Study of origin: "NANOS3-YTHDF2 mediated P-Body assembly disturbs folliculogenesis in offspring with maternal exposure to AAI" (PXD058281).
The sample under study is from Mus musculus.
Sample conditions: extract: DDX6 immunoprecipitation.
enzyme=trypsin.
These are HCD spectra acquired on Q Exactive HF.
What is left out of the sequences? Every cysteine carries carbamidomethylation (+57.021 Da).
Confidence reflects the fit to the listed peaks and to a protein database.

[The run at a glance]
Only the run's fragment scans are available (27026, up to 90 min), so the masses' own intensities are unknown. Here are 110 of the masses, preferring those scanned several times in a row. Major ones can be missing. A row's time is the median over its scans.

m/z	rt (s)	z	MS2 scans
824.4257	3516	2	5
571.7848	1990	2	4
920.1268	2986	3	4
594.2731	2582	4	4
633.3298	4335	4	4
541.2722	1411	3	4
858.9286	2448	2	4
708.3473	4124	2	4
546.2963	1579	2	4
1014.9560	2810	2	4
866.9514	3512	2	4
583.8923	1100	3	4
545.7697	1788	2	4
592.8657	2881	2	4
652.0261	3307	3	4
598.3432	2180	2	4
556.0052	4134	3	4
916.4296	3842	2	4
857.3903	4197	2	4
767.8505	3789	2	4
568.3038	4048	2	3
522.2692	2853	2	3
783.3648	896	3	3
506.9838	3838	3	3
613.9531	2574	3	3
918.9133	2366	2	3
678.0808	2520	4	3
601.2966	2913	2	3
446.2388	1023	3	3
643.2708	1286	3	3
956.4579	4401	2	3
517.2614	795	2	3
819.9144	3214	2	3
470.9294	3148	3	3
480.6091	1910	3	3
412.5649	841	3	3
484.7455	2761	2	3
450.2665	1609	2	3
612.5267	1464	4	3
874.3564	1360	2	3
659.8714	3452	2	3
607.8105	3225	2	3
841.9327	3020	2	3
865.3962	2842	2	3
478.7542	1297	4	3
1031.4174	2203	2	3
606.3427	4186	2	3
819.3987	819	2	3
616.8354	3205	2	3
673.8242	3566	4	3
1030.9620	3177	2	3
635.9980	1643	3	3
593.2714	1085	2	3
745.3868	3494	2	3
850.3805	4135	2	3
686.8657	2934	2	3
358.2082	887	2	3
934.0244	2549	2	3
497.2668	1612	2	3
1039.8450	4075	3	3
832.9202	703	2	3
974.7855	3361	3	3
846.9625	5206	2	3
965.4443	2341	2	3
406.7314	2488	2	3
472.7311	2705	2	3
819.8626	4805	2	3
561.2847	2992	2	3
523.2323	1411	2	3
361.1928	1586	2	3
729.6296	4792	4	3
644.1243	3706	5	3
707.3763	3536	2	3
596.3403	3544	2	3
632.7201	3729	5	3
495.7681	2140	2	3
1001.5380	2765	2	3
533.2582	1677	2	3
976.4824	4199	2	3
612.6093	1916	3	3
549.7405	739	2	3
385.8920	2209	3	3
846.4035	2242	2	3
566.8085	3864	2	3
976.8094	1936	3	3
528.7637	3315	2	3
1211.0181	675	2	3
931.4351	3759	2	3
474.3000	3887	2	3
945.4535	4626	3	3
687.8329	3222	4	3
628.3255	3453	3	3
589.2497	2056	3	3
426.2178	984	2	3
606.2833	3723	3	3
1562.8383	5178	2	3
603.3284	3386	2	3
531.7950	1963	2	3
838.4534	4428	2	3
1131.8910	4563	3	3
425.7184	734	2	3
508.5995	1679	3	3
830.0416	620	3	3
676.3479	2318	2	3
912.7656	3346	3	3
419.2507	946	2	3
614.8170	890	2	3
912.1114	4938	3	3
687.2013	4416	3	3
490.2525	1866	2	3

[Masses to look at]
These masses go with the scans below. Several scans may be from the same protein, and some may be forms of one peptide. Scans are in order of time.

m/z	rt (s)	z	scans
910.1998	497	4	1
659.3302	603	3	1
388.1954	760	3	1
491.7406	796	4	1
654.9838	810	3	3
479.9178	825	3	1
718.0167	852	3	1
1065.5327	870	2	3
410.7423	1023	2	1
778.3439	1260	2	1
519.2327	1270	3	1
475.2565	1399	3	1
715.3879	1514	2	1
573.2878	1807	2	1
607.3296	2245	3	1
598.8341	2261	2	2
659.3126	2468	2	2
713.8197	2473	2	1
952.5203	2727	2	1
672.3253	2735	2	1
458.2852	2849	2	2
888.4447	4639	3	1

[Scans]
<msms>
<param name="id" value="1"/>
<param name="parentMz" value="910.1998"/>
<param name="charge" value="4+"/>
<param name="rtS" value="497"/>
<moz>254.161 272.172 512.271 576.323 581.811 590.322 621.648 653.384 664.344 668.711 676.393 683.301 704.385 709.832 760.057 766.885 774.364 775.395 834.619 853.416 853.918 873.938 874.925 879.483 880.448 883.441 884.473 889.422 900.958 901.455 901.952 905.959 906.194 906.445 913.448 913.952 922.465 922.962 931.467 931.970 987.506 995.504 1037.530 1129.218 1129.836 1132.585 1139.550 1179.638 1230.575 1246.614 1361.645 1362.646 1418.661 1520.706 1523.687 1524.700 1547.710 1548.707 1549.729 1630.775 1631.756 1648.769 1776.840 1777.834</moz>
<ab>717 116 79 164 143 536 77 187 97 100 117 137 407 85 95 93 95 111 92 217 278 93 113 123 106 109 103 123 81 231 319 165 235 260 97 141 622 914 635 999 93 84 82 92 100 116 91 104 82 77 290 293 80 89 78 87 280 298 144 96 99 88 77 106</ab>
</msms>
Matched peaks: 272.172 [y2], 653.384 [y5], 879.483 [y7], 1179.638 [y10], 590.322 [y10^2], 775.395 [y14^2], 931.467 [y17^2], 995.504 [y18^2], 254.161 [b2], 576.323 [b5], 704.385 [b6], 1132.585 [b10], 1246.614 [b12], 1361.645 [b13], 1418.661 [b14], 709.832 [b14^2], 1547.710 [b15], 774.364 [b15^2], 1648.769 [b16], 1776.840 [b17], 581.811 [y10-NH3^2], 766.885 [y14-NH3^2], 873.938 [y16-H2O^2], 922.465 [y17-H2O^2], 922.962 [y17-NH3^2], 1037.530 [y19-NH3^2], 884.473 [b8-H2O], 1630.775 [b16-H2O], 1631.756 [b16-NH3], 676.393 [a6], 905.959 [p-NH3^4], 931.970 [y17^2 iso1], 1362.646 [b13 iso1], 1548.707 [b15 iso1], 1777.834 [b17 iso1]
Matches: {"PRPPQQPTTEGGDGETKPSQGPTDGSRPEPQRPR": 0.90}
Source protein: Y-box-binding protein 2 (Ybx2, Q9Z2C8)

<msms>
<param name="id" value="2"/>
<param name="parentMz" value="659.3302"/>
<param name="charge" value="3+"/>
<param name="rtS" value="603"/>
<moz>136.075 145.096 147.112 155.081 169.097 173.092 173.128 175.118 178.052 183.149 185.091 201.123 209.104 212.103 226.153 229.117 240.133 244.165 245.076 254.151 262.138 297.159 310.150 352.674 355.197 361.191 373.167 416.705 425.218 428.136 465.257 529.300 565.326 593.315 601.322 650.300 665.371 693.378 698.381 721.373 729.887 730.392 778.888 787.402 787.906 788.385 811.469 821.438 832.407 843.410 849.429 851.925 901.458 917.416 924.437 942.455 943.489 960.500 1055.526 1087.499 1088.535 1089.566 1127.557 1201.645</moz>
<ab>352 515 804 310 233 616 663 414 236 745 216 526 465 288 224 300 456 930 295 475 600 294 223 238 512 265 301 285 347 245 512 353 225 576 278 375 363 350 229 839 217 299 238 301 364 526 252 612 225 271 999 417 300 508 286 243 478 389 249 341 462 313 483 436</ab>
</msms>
Matched peaks: 147.112 [y1], 244.165 [y2], 529.300 [y5], 788.385 [y8], 917.416 [y9], 1127.557 [y11], 465.257 [b4], 593.315 [b5], 297.159 [b5^2], 721.373 [b6], 361.191 [b6^2], 849.429 [b7], 425.218 [b7^2], 226.153 [y2-H2O], 355.197 [y3-H2O], 352.674 [b6-NH3^2], 832.407 [b7-NH3], 416.705 [b7-NH3^2], 693.378 [a6], 821.438 [a7]
Matches: {"RPPNQQQPIEGSDGVEPK": 0.99}
Source protein: Y-box-binding protein 2 (Ybx2, Q9Z2C8)

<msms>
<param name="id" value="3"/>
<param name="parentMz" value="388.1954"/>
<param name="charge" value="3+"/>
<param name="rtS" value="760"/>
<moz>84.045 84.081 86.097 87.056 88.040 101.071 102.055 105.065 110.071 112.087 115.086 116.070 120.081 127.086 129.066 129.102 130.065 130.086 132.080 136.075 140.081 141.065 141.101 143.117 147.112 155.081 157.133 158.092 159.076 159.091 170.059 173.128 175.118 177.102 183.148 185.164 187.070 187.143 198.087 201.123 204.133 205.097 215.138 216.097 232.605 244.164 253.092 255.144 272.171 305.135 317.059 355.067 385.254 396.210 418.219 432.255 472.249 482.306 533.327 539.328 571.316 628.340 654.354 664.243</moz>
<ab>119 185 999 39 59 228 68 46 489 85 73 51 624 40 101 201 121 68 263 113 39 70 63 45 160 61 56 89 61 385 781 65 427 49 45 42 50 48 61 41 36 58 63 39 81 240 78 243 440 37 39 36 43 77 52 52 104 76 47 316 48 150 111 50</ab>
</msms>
Matched peaks: 175.118 [y1], 272.171 [y2], 385.254 [y3], 482.306 [y4], 539.328 [y5], 654.354 [y6], 396.210 [y7^2], 158.092 [y1-NH3], 255.144 [y2-NH3], 664.243 [b6-NH3], 127.086 [int GP-CO], 155.081 [int GP], 253.092 [int HD], 84.045 [immonium Q-NH3], 86.097 [immonium L/I], 88.040 [immonium D], 101.071 [immonium Q], 110.071 [immonium H], 112.087 [immonium R-NH3], 159.091 [immonium W]
Matches: {"WGQHDGPLPR": 0.99}
Source protein: PAN2-PAN3 deadenylation complex subunit Pan3 (Pan3, Q640Q5)

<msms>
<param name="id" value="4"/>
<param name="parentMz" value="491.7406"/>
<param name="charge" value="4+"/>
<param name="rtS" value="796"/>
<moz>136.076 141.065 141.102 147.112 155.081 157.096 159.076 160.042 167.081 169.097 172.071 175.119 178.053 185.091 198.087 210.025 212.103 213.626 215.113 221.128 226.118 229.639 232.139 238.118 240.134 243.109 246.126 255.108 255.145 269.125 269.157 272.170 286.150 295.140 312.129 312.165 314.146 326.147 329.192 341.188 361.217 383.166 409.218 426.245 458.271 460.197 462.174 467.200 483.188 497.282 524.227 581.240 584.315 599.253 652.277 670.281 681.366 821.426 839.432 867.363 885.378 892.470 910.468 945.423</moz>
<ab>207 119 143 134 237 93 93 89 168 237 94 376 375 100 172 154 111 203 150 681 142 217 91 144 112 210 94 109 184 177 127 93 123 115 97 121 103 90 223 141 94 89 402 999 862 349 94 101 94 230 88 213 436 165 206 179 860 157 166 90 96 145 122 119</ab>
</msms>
Matched peaks: 175.119 [y1], 272.170 [y2], 329.192 [y3], 426.245 [y4], 213.626 [y4^2], 497.282 [y5], 584.315 [y6], 681.366 [y7], 341.188 [y7^2], 839.432 [y9], 910.468 [y10], 243.109 [b4], 314.146 [b5], 599.253 [b10], 670.281 [b11], 885.378 [b14], 255.145 [y2-NH3], 312.165 [y3-NH3], 409.218 [y4-NH3], 821.426 [y9-H2O], 892.470 [y10-H2O], 467.200 [b8-H2O], 524.227 [b9-H2O], 581.240 [b10-H2O], 652.277 [b11-H2O], 867.363 [b14-H2O], 215.113 [a4], 286.150 [a5], 141.065 [int AS-H2O], 141.102 [int PA-CO], 155.081 [int GP], 157.096 [int PS-CO], 159.076 [int AS], 167.081 [int PS-H2O], 169.097 [int PA], 172.071 [int GGG], 185.091 [int PS], 226.118 [int GPA], 240.134 [int PAA]
Matches: {"AGGGAGGGGGAASGPAAGTPSAPGPR picked at isotope +1": 0.99}
Source protein: a variant or close relative of Y-box-binding protein 2 (Ybx2, Q9Z2C8)

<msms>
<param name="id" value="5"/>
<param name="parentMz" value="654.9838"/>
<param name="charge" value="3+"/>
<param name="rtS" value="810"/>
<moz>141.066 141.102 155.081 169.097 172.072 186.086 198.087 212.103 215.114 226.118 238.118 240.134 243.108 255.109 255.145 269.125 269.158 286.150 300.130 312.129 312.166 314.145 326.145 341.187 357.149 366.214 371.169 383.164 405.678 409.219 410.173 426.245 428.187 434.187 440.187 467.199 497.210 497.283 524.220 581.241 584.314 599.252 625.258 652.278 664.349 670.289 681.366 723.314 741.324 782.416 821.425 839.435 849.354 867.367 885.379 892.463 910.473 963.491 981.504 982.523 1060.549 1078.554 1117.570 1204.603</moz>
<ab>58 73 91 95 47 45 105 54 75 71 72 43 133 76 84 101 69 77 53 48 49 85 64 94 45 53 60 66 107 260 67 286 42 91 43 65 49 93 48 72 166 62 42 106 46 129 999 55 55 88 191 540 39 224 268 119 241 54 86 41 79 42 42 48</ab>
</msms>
Matched peaks: 426.245 [y4], 497.283 [y5], 584.314 [y6], 681.366 [y7], 341.187 [y7^2], 782.416 [y8], 839.435 [y9], 910.473 [y10], 981.504 [y11], 1078.554 [y12], 186.086 [b3], 243.108 [b4], 314.145 [b5], 371.169 [b6], 428.187 [b7], 599.252 [b10], 670.289 [b11], 741.324 [b12], 885.379 [b14], 255.145 [y2-NH3], 312.166 [y3-NH3], 409.219 [y4-NH3], 821.425 [y9-H2O], 892.463 [y10-H2O], 963.491 [y11-H2O], 1060.549 [y12-H2O], 1117.570 [y13-H2O], 1204.603 [y14-H2O], 410.173 [b7-H2O], 467.199 [b8-H2O], 524.220 [b9-H2O], 581.241 [b10-H2O], 652.278 [b11-H2O], 723.314 [b12-H2O], 867.367 [b14-H2O], 215.114 [a4], 286.150 [a5], 141.102 [int PA-CO], 155.081 [int GP], 169.097 [int PA], 172.072 [int GGG], 226.118 [int GPA], 240.134 [int PAA]
Matches: {"AGGGAGGGGGAASGPAAGTPSAPGPR": 0.99}
Source protein: a variant or close relative of Y-box-binding protein 2 (Ybx2, Q9Z2C8)

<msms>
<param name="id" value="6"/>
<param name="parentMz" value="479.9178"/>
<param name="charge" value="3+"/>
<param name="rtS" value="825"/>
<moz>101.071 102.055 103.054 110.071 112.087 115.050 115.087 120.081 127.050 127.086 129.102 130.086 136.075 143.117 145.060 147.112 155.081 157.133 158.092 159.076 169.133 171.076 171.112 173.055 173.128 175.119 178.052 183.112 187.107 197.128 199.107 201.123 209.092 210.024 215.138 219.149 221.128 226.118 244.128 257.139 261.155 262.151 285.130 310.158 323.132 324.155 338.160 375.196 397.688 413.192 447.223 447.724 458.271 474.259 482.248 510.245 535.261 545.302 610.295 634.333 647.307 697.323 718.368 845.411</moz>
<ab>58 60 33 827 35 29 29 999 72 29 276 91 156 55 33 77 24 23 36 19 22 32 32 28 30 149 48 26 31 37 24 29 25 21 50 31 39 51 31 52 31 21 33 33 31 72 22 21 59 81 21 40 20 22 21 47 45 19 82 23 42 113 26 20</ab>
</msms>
Matched peaks: 147.112 [y1], 261.155 [y2], 375.196 [y3], 545.302 [y5], 285.130 [b2], 413.192 [b4], 510.245 [b5], 647.307 [b6], 324.155 [b6^2], 397.688 [b7^2], 447.223 [b8^2], 129.102 [y1-H2O], 130.086 [y1-NH3], 244.128 [y2-NH3], 338.160 [b3-H2O], 257.139 [a2], 482.248 [a5], 127.086 [int GP-CO], 143.117 [int VA-CO], 155.081 [int GP], 171.112 [int VA], 226.118 [int AGP], 110.071 [immonium H], 120.081 [immonium F]
Matches: {"HFAGPHFVAVNNK": 0.99}
Source protein: Tripartite motif-containing protein 3 (Trim3, Q9R1R2)

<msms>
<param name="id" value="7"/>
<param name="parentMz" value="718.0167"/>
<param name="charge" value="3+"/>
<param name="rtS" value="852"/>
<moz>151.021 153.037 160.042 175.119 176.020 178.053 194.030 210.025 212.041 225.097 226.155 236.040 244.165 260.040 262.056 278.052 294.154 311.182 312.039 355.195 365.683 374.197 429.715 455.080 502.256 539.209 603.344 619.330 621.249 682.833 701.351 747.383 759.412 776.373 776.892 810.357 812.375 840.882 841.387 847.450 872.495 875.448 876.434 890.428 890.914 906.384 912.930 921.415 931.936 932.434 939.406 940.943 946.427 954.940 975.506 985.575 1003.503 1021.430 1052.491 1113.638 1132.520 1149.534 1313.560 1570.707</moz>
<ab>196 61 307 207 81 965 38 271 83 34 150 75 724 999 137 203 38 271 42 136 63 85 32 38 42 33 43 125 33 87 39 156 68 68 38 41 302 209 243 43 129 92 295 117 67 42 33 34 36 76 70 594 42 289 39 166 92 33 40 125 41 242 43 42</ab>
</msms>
Matched peaks: 244.165 [y2], 939.406 [y9], 1052.491 [y10], 1149.534 [y11], 311.182 [b3], 619.330 [b6], 747.383 [b7], 374.197 [b7^2], 875.448 [b8], 1003.503 [b9], 502.256 [b9^2], 682.833 [b12^2], 812.375 [b15^2], 840.882 [b16^2], 890.428 [b17^2], 954.940 [b18^2], 226.155 [y2-H2O], 355.195 [y3-H2O], 1132.520 [y11-NH3], 912.930 [y17-NH3^2], 294.154 [b3-NH3], 365.683 [b7-NH3^2], 429.715 [b8-NH3^2], 946.427 [b18-NH3^2], 847.450 [a8], 975.506 [a9], 621.249 [int PIE[Cation:Na]GSD], 841.387 [b16^2 iso1]
Matches: {"GPRPPNQQQPIEGSDGVEPK, carrying a sodium ion in place of a proton (+21.982 Da) at an undetermined site": 0.90}
Source protein: Y-box-binding protein 2 (Ybx2, Q9Z2C8)

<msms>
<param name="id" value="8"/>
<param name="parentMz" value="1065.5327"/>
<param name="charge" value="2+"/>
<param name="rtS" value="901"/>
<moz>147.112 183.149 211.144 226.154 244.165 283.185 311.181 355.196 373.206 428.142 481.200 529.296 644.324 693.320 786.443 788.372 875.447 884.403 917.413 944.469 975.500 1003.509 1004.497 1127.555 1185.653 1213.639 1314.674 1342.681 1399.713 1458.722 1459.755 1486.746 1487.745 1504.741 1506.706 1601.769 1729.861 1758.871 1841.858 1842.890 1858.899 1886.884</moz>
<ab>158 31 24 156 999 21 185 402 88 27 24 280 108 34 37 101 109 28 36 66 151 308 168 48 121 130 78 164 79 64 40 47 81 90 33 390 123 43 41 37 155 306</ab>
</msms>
Relative to scan 7, the neutral mass is about 21.98 Da lighter. Shared peaks include scan 7's b3, b8, b9 and y2. Moved by the same mass: scan 7's y9 to 917.413, y11 to 1127.555.
Matched peaks: 147.112 [y1], 244.165 [y2], 373.206 [y3], 529.296 [y5], 644.324 [y6], 788.372 [y8], 917.413 [y9], 1127.555 [y11], 311.181 [b3], 875.447 [b8], 1003.509 [b9], 1213.639 [b11], 1342.681 [b12], 1399.713 [b13], 1486.746 [b14], 1601.769 [b15], 1886.884 [b18], 226.154 [y2-H2O], 355.196 [y3-H2O], 283.185 [a3], 1185.653 [a11], 1858.899 [a18], 183.149 [int PI-CO], 211.144 [int PI], 1487.745 [b14 iso1]
Matches: {"GPRPPNQQQPIEGSDGVEPK": 0.99}
Source protein: Y-box-binding protein 2 (Ybx2, Q9Z2C8)

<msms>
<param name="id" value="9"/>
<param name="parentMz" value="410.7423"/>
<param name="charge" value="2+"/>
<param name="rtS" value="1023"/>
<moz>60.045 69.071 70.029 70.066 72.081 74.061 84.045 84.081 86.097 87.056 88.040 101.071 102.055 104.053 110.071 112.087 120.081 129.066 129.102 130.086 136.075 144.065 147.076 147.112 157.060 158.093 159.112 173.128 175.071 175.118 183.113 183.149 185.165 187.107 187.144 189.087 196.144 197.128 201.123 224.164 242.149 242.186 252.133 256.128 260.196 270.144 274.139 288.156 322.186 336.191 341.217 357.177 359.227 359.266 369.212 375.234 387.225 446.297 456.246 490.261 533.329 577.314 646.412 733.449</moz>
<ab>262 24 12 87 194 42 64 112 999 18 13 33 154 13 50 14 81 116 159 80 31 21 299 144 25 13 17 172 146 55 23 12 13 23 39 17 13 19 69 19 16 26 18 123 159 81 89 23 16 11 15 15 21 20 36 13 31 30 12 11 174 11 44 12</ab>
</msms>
Matched peaks: 147.112 [y1], 260.196 [y2], 359.266 [y3], 446.297 [y4], 533.329 [y5], 646.412 [y6], 733.449 [y7], 175.071 [b2], 288.156 [b3], 129.102 [y1-H2O], 130.086 [y1-NH3], 242.186 [y2-H2O], 157.060 [b2-H2O], 270.144 [b3-H2O], 357.177 [b4-H2O], 60.045 [a1], 147.076 [a2], 159.112 [int SV-CO], 173.128 [int SI-CO], 183.113 [int SI-H2O], 187.107 [int SV], 201.123 [int SI], 256.128 [int SSV-H2O], 274.139 [int SSV], 387.225 [int ISSV], 72.081 [immonium V], 84.081 [immonium K-NH3], 86.097 [immonium L/I]
Matches: {"SSISSVLK": 0.99}
Source protein: RNA-binding protein FXR1 (Fxr1, Q61584) (or a close relative)

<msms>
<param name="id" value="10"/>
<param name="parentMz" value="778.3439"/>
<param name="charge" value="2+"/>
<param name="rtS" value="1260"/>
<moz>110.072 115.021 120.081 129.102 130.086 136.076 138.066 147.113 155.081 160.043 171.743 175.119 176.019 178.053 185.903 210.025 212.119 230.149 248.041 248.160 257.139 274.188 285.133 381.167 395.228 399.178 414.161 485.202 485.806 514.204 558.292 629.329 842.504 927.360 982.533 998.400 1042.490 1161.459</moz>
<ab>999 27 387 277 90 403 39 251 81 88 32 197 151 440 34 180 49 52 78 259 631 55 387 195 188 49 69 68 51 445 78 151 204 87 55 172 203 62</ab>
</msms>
Matched peaks: 147.113 [y1], 248.160 [y2], 395.228 [y3], 558.292 [y4], 629.329 [y5], 1042.490 [y9], 285.133 [b2], 399.178 [b3], 514.204 [b4], 927.360 [b8], 998.400 [b9], 1161.459 [b10], 129.102 [y1-H2O], 130.086 [y1-NH3], 230.149 [y2-H2O], 381.167 [b3-H2O], 257.139 [a2], 414.161 [int DPNS], 485.202 [int PNSDA], 110.072 [immonium H], 120.081 [immonium F], 136.076 [immonium Y]
Matches: {"HFNDPNSDAYFTK": 0.99}
Source protein: PAN2-PAN3 deadenylation complex subunit Pan3 (Pan3, Q640Q5)

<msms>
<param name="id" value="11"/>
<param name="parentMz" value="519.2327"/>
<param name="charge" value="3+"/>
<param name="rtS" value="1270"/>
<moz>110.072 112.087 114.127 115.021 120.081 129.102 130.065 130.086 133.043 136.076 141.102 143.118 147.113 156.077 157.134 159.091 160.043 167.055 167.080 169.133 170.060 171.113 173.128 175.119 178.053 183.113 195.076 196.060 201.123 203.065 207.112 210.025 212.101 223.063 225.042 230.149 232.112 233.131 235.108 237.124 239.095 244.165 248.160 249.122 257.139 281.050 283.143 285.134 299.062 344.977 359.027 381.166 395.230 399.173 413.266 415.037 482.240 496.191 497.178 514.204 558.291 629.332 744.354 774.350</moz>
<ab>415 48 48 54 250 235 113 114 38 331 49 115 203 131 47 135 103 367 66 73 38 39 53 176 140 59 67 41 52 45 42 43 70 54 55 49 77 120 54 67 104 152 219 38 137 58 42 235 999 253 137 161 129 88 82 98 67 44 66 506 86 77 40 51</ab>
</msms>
Same neutral mass as scan 10, at another charge and at about the same time. Recurring here: that scan's b2, b3, b4, y1, y2, y3, y4 and y5.
Matched peaks: 147.113 [y1], 248.160 [y2], 395.230 [y3], 558.291 [y4], 629.332 [y5], 744.354 [y6], 285.134 [b2], 399.173 [b3], 514.204 [b4], 129.102 [y1-H2O], 130.086 [y1-NH3], 230.149 [y2-H2O], 381.166 [b3-H2O], 496.191 [b4-H2O], 497.178 [b4-NH3], 257.139 [a2], 110.072 [immonium H], 120.081 [immonium F], 136.076 [immonium Y]
Matches: {"HFNDPNSDAYFTK": 0.99}
Source protein: PAN2-PAN3 deadenylation complex subunit Pan3 (Pan3, Q640Q5)

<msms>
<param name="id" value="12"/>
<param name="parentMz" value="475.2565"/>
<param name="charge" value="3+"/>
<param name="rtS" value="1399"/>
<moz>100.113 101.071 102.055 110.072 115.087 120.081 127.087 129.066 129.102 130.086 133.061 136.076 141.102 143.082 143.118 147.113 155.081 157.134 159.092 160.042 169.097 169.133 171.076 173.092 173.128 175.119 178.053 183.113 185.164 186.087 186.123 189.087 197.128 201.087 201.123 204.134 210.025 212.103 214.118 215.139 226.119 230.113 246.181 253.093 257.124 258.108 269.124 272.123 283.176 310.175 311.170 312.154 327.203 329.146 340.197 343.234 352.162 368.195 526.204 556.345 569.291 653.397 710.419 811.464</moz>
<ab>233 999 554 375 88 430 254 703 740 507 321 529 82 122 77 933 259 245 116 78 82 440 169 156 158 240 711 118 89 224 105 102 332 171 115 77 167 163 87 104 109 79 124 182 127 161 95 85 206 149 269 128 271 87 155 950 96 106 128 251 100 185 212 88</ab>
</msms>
Matched peaks: 147.113 [y1], 246.181 [y2], 343.234 [y3], 556.345 [y6], 653.397 [y7], 327.203 [y7^2], 710.419 [y8], 811.464 [y9], 129.066 [b2], 258.108 [b3], 329.146 [b4], 129.102 [y1-H2O], 130.086 [y1-NH3], 101.071 [a2], 230.113 [a3], 212.103 [int GPG], 214.118 [int GGV], 257.124 [int AAN], 269.124 [int GPGG], 272.123 [int AEA], 311.170 [int PGGV], 102.055 [immonium E]
Matches: {"GAEAANVTGPGGVPVK": 0.99}
Source protein: a variant or close relative of Y-box-binding protein 2 (Ybx2, Q9Z2C8)

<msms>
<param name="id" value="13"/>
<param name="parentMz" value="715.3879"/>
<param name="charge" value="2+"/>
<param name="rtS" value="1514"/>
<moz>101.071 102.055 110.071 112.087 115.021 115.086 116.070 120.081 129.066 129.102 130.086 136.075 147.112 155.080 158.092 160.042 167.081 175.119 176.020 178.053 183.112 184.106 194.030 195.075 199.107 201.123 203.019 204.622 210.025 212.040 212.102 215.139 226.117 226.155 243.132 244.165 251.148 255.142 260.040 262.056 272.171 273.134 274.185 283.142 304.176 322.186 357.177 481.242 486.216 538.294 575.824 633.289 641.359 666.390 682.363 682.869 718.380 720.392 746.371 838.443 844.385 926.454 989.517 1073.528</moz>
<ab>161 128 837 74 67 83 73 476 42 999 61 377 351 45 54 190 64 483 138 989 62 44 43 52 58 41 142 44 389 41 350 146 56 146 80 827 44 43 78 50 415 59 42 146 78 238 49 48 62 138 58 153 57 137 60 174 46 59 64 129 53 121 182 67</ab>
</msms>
Matched peaks: 147.112 [y1], 244.165 [y2], 720.392 [y6], 989.517 [y9], 538.294 [b5], 926.454 [b9], 1073.528 [b10], 129.102 [y1-H2O], 130.086 [y1-NH3], 226.155 [y2-H2O], 357.177 [int PTAS], 486.216 [int PTASE], 633.289 [int PTASEF], 102.055 [immonium E], 120.081 [immonium F]
Matches: {"KTPNPTASEFIPK": 0.99}
Source protein: a variant or close relative of PAN2-PAN3 deadenylation complex subunit Pan3 (Pan3, Q640Q5)

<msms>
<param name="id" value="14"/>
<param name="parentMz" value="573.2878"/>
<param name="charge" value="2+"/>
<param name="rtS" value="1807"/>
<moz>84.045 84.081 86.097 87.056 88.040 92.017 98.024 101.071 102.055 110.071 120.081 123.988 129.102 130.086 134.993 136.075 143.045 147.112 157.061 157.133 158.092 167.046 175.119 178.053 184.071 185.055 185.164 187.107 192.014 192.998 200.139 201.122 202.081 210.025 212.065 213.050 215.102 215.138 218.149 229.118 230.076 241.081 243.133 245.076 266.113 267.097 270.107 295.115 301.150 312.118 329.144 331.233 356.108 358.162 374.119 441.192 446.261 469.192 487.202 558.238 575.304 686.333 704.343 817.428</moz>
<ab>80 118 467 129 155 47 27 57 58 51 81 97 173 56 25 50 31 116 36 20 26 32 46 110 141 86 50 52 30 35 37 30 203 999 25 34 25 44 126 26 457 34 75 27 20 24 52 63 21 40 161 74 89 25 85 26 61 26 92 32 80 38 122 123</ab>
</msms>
Matched peaks: 147.112 [y1], 218.149 [y2], 331.233 [y3], 446.261 [y4], 575.304 [y5], 704.343 [y6], 817.428 [y7], 230.076 [b2], 329.144 [b3], 129.102 [y1-H2O], 130.086 [y1-NH3], 200.139 [y2-H2O], 201.122 [y2-NH3], 686.333 [y6-H2O], 212.065 [b2-H2O], 213.050 [b2-NH3], 312.118 [b3-NH3], 87.056 [a1], 202.081 [a2], 301.150 [a3], 187.107 [int DV-CO], 215.102 [int DV], 215.138 [int IE-CO], 229.118 [int DL], 243.133 [int IE], 245.076 [int ED], 356.108 [int EED-H2O], 358.162 [int EDL], 374.119 [int EED], 487.202 [int IEED], 84.045 [immonium E-H2O], 84.081 [immonium K-NH3], 86.097 [immonium L/I], 88.040 [immonium D], 102.055 [immonium E]
Matches: {"NDVIEEDLAK": 0.99}
Source protein: PAN2-PAN3 deadenylation complex subunit Pan3 (Pan3, Q640Q5)

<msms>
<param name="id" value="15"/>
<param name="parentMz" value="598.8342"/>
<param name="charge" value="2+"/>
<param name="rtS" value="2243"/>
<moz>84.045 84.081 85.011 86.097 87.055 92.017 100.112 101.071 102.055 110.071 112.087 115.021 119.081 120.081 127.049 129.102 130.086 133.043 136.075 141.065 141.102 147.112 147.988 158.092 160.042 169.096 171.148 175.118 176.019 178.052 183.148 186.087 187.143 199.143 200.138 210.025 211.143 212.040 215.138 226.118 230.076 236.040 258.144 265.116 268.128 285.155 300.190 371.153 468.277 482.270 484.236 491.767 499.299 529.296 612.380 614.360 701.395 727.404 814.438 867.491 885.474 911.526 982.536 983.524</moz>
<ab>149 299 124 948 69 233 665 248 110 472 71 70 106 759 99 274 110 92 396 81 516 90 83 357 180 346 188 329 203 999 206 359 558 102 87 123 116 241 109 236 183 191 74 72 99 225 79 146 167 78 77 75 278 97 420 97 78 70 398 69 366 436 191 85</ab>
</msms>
Matched peaks: 175.118 [y1], 499.299 [y4], 612.380 [y5], 727.404 [y6], 814.438 [y7], 885.474 [y8], 491.767 [y9^2], 215.138 [b2], 158.092 [y1-NH3], 482.270 [y4-NH3], 187.143 [a2], 371.153 [int PASD], 484.236 [int PASDL], 84.045 [immonium Q-NH3], 86.097 [immonium L/I], 101.071 [immonium Q], 112.087 [immonium R-NH3]
Matches: {"TIPASDLPQVR": 0.99}
Source protein: Unconventional myosin-Id (Myo1d, Q5SYD0)

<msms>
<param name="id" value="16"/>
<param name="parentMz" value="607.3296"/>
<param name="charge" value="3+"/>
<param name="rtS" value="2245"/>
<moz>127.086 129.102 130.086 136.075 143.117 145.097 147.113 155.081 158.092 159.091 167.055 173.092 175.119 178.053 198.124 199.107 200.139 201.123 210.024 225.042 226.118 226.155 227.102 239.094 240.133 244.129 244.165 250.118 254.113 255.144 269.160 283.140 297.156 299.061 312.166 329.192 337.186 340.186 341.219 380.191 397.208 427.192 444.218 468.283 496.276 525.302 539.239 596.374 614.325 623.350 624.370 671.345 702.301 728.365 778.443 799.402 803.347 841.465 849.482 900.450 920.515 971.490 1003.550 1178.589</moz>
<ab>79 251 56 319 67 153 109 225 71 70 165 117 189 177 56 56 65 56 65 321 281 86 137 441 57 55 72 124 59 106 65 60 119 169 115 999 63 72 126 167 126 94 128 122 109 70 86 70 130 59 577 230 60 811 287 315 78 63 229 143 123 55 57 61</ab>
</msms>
Matched peaks: 175.119 [y1], 329.192 [y3], 444.218 [y4], 614.325 [y6], 671.345 [y7], 728.365 [y8], 799.402 [y9], 900.450 [y10], 971.490 [y11], 226.155 [b2], 468.283 [b4], 525.302 [b5], 624.370 [b6], 778.443 [b8], 849.482 [b9], 920.515 [b10], 158.092 [y1-NH3], 255.144 [y2-NH3], 312.166 [y3-NH3], 427.192 [y4-NH3], 1178.589 [y14-H2O], 337.186 [b3-H2O], 1003.550 [b11-H2O], 596.374 [a6], 127.086 [int PG-CO], 145.097 [int AT-CO], 155.081 [int PG], 173.092 [int AT], 199.107 [int PE-CO], 226.118 [int PGA], 227.102 [int PE], 244.129 [int AAT], 297.156 [int PGAA], 340.186 [int PEL], 397.208 [int PELG], 496.276 [int PELGV]
Matches: {"KPELGVPGAATAGGGLDGPR": 0.99}
Source protein: PAN2-PAN3 deadenylation complex subunit Pan3 (Pan3, Q640Q5)

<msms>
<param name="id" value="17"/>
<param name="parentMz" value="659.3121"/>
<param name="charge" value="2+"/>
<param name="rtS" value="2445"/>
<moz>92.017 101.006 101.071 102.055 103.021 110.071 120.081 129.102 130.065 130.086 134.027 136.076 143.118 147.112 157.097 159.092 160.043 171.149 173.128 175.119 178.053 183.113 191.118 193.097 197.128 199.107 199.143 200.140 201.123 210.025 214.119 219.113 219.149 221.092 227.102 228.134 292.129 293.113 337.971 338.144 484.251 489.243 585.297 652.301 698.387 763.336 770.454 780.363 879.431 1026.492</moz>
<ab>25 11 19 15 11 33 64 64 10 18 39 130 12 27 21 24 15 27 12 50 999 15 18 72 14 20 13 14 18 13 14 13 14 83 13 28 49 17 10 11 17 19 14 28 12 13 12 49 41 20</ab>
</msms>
Matched peaks: 175.119 [y1], 489.243 [y4], 652.301 [y5], 780.363 [y6], 879.431 [y7], 1026.492 [y8], 221.092 [b2], 292.129 [b3], 763.336 [y6-NH3], 193.097 [a2], 101.071 [immonium Q], 102.055 [immonium E], 120.081 [immonium F], 136.076 [immonium Y]
Matches: {"GYAFVQYANER": 0.99}
Source protein: RNA-binding protein Raly (Raly, Q64012)

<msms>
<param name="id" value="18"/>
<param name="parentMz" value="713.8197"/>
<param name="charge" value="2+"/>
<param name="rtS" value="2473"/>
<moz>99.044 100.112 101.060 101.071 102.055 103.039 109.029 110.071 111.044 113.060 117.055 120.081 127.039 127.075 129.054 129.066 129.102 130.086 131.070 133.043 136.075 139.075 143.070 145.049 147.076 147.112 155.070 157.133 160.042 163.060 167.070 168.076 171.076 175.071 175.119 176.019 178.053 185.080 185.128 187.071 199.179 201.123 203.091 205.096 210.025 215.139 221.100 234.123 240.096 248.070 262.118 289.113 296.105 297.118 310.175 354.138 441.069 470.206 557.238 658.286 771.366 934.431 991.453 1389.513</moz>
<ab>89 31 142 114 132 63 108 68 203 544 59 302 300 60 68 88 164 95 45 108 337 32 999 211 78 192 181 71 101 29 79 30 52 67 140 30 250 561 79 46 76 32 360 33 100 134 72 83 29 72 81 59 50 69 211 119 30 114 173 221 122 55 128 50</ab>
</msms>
Matched peaks: 147.112 [y1], 310.175 [y2], 470.206 [y3], 557.238 [y4], 658.286 [y5], 771.366 [y6], 934.431 [y7], 991.453 [y8], 175.071 [b2], 289.113 [b3], 129.102 [y1-H2O], 130.086 [y1-NH3], 147.076 [a2], 120.081 [immonium F], 133.043 [immonium C(cam)], 136.075 [immonium Y]
Matches: {"SSNFGYITSCYK": 0.99}
Source protein: PAN2-PAN3 deadenylation complex subunit Pan3 (Pan3, Q640Q5)

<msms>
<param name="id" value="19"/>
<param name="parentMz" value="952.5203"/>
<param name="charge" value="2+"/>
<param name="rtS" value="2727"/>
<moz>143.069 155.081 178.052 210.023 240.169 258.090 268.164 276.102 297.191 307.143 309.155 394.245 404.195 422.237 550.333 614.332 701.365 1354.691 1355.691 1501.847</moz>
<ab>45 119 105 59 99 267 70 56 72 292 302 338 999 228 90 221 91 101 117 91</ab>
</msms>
Matched peaks: 307.143 [y2], 404.195 [y3], 614.332 [y5], 701.365 [y6], 1354.691 [y13], 155.081 [b2], 309.155 [b4], 422.237 [b5], 550.333 [b6], 394.245 [a5], 258.090 [int PC], 268.164 [int PGI], 1355.691 [y13 iso1]
Matches: {"PGPGIKPGEVVATSPLPCK": 0.90}
Source protein: Inositol-3-phosphate synthase 1 (Isyna1, Q9JHU9)

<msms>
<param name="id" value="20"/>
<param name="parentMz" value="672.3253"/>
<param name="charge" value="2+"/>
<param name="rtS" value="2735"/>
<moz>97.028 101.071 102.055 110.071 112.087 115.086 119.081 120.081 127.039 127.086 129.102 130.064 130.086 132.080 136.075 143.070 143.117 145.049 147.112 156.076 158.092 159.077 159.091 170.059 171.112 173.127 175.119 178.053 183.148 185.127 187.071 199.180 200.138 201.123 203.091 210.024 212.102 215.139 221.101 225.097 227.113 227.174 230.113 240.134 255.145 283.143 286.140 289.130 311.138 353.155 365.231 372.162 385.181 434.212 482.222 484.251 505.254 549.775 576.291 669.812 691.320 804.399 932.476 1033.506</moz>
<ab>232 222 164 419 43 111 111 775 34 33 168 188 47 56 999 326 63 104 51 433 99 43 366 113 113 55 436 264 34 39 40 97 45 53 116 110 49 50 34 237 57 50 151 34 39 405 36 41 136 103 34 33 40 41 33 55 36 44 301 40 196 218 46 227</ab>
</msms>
Matched peaks: 175.119 [y1], 434.212 [y3], 505.254 [y4], 576.291 [y5], 691.320 [y6], 804.399 [y7], 1033.506 [y9], 311.138 [b2], 158.092 [y1-NH3], 289.130 [y2-NH3], 283.143 [a2], 159.077 [int DA-CO], 187.071 [int DA], 212.102 [int TQ-H2O], 230.113 [int TQ], 101.071 [immonium Q], 112.087 [immonium R-NH3], 120.081 [immonium F], 136.075 [immonium Y]
Matches: {"FYTQLDAAQMR": 0.99}
Source protein: PAN2-PAN3 deadenylation complex subunit Pan3 (Pan3, Q640Q5)

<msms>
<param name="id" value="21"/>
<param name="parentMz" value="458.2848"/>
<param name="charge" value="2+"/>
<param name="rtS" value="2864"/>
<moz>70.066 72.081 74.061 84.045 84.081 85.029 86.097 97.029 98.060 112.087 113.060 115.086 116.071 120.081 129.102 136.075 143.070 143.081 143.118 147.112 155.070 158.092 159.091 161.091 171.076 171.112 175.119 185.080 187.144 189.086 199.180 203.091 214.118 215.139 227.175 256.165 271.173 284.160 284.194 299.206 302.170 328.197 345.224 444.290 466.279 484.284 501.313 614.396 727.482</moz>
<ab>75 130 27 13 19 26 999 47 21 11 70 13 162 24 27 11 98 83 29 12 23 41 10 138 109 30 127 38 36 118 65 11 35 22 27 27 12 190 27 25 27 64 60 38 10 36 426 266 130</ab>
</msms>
Matched peaks: 175.119 [y1], 345.224 [y3], 444.290 [y4], 614.396 [y6], 727.482 [y7], 189.086 [b2], 302.170 [b3], 158.092 [y1-NH3], 328.197 [y3-NH3], 171.076 [b2-H2O], 284.160 [b3-H2O], 161.091 [a2], 143.118 [int IG-CO], 171.112 [int IG], 187.144 [int TI-CO], 215.139 [int TI], 284.194 [int IGL], 72.081 [immonium V], 74.061 [immonium T], 86.097 [immonium L/I], 112.087 [immonium R-NH3]
Matches: {"STIGLVLGR": 0.60, "STILGVLGR": 0.35}
These differ by one swap of neighbours.
Source protein: Uncharacterized protein (2410022M11Rik, Q9CRH7), if the peptide is right

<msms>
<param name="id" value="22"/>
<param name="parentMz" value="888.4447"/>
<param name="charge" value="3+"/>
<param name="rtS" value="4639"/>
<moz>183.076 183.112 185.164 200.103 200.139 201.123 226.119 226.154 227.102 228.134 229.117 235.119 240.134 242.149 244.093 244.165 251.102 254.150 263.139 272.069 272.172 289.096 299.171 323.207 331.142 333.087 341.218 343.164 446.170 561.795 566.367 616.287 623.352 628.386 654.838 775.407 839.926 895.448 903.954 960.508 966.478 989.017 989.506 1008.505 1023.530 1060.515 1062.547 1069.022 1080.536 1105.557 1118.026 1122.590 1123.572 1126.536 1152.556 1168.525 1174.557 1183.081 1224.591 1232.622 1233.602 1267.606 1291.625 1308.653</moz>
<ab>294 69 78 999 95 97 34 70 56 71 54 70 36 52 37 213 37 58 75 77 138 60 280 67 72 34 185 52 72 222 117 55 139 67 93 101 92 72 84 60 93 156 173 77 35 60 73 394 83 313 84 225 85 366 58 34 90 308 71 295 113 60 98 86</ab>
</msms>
Matched peaks: 272.172 [y2], 628.386 [y5], 1122.590 [y9], 561.795 [y9^2], 1308.653 [y10], 654.838 [y10^2], 775.407 [y12^2], 839.926 [y13^2], 903.954 [y14^2], 960.508 [y15^2], 989.017 [y16^2], 1069.022 [y17^2], 1126.536 [y18^2], 1183.081 [y19^2], 1232.622 [y20^2], 200.103 [b2], 299.171 [b3], 1008.505 [y8-NH3], 1105.557 [y9-NH3], 1291.625 [y10-NH3], 895.448 [y14-NH3^2], 1060.515 [y17-NH3^2], 1118.026 [y18-NH3^2], 1174.557 [y19-NH3^2], 183.076 [b2-NH3], 183.112 [int SL-H2O], 200.139 [int QV-CO], 201.123 [int SL], 228.134 [int QV], 229.117 [int LD], 235.119 [int PH], 242.149 [int LQ], 331.142 [int CGL], 333.087 [int DCG], 341.218 [int QVL], 446.170 [int LDCG]
Matches: {"AQVLDCGLQEQLWPHMESLRPR": 0.99}
Source protein: Inositol-3-phosphate synthase 1 (Isyna1, Q9JHU9)

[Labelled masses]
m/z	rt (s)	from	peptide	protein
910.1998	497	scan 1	PRPPQQPTTEGGDGETKPSQGPTDGSRPEPQRPR	Ybx2
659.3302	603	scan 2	RPPNQQQPIEGSDGVEPK	Ybx2
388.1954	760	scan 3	WGQHDGPLPR	Pan3
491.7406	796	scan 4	AGGGAGGGGGAASGPAAGTPSAPGPR picked at isotope +1	a variant or close relative of Ybx2
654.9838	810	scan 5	AGGGAGGGGGAASGPAAGTPSAPGPR	a variant or close relative of Ybx2
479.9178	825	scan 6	HFAGPHFVAVNNK	Trim3
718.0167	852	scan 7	GPRPPNQQQPIEGSDGVEPK and a sodium ion in place of a proton (+21.982 Da), position not fixed by the fragments	Ybx2
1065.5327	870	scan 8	GPRPPNQQQPIEGSDGVEPK	Ybx2
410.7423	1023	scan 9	SSISSVLK	Fxr1 (or a close relative)
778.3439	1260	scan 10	HFNDPNSDAYFTK	Pan3
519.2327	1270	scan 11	HFNDPNSDAYFTK	Pan3
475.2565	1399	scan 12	GAEAANVTGPGGVPVK	a variant or close relative of Ybx2
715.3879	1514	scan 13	KTPNPTASEFIPK	a variant or close relative of Pan3
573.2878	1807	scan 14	NDVIEEDLAK	Pan3
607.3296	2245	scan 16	KPELGVPGAATAGGGLDGPR	Pan3
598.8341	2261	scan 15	TIPASDLPQVR	Myo1d
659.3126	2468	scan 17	GYAFVQYANER	Raly
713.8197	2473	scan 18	SSNFGYITSCYK	Pan3
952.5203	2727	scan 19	PGPGIKPGEVVATSPLPCK	Isyna1
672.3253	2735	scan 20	FYTQLDAAQMR	Pan3
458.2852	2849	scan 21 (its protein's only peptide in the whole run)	STIGLVLGR (uncertain)	Uncharacterized protein (Q9CRH7), if the peptide is right (rests on one peptide)
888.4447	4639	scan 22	AQVLDCGLQEQLWPHMESLRPR	Isyna1

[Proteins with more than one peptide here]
- Scans 1, 2, 4, 5, 7, 8 and 12: 5 peptides of Y-box-binding protein 2 (Ybx2, Q9Z2C8) or of its close relatives.
- Scans 3, 10, 11, 13, 14, 16, 18 and 20: 7 peptides of PAN2-PAN3 deadenylation complex subunit Pan3 (Pan3, Q640Q5) or of its close relatives.
- Scans 19 and 22: 2 peptides of Inositol-3-phosphate synthase 1 (Isyna1, Q9JHU9). These scans cover residues 154-175 and 511-529 of its 557 residues.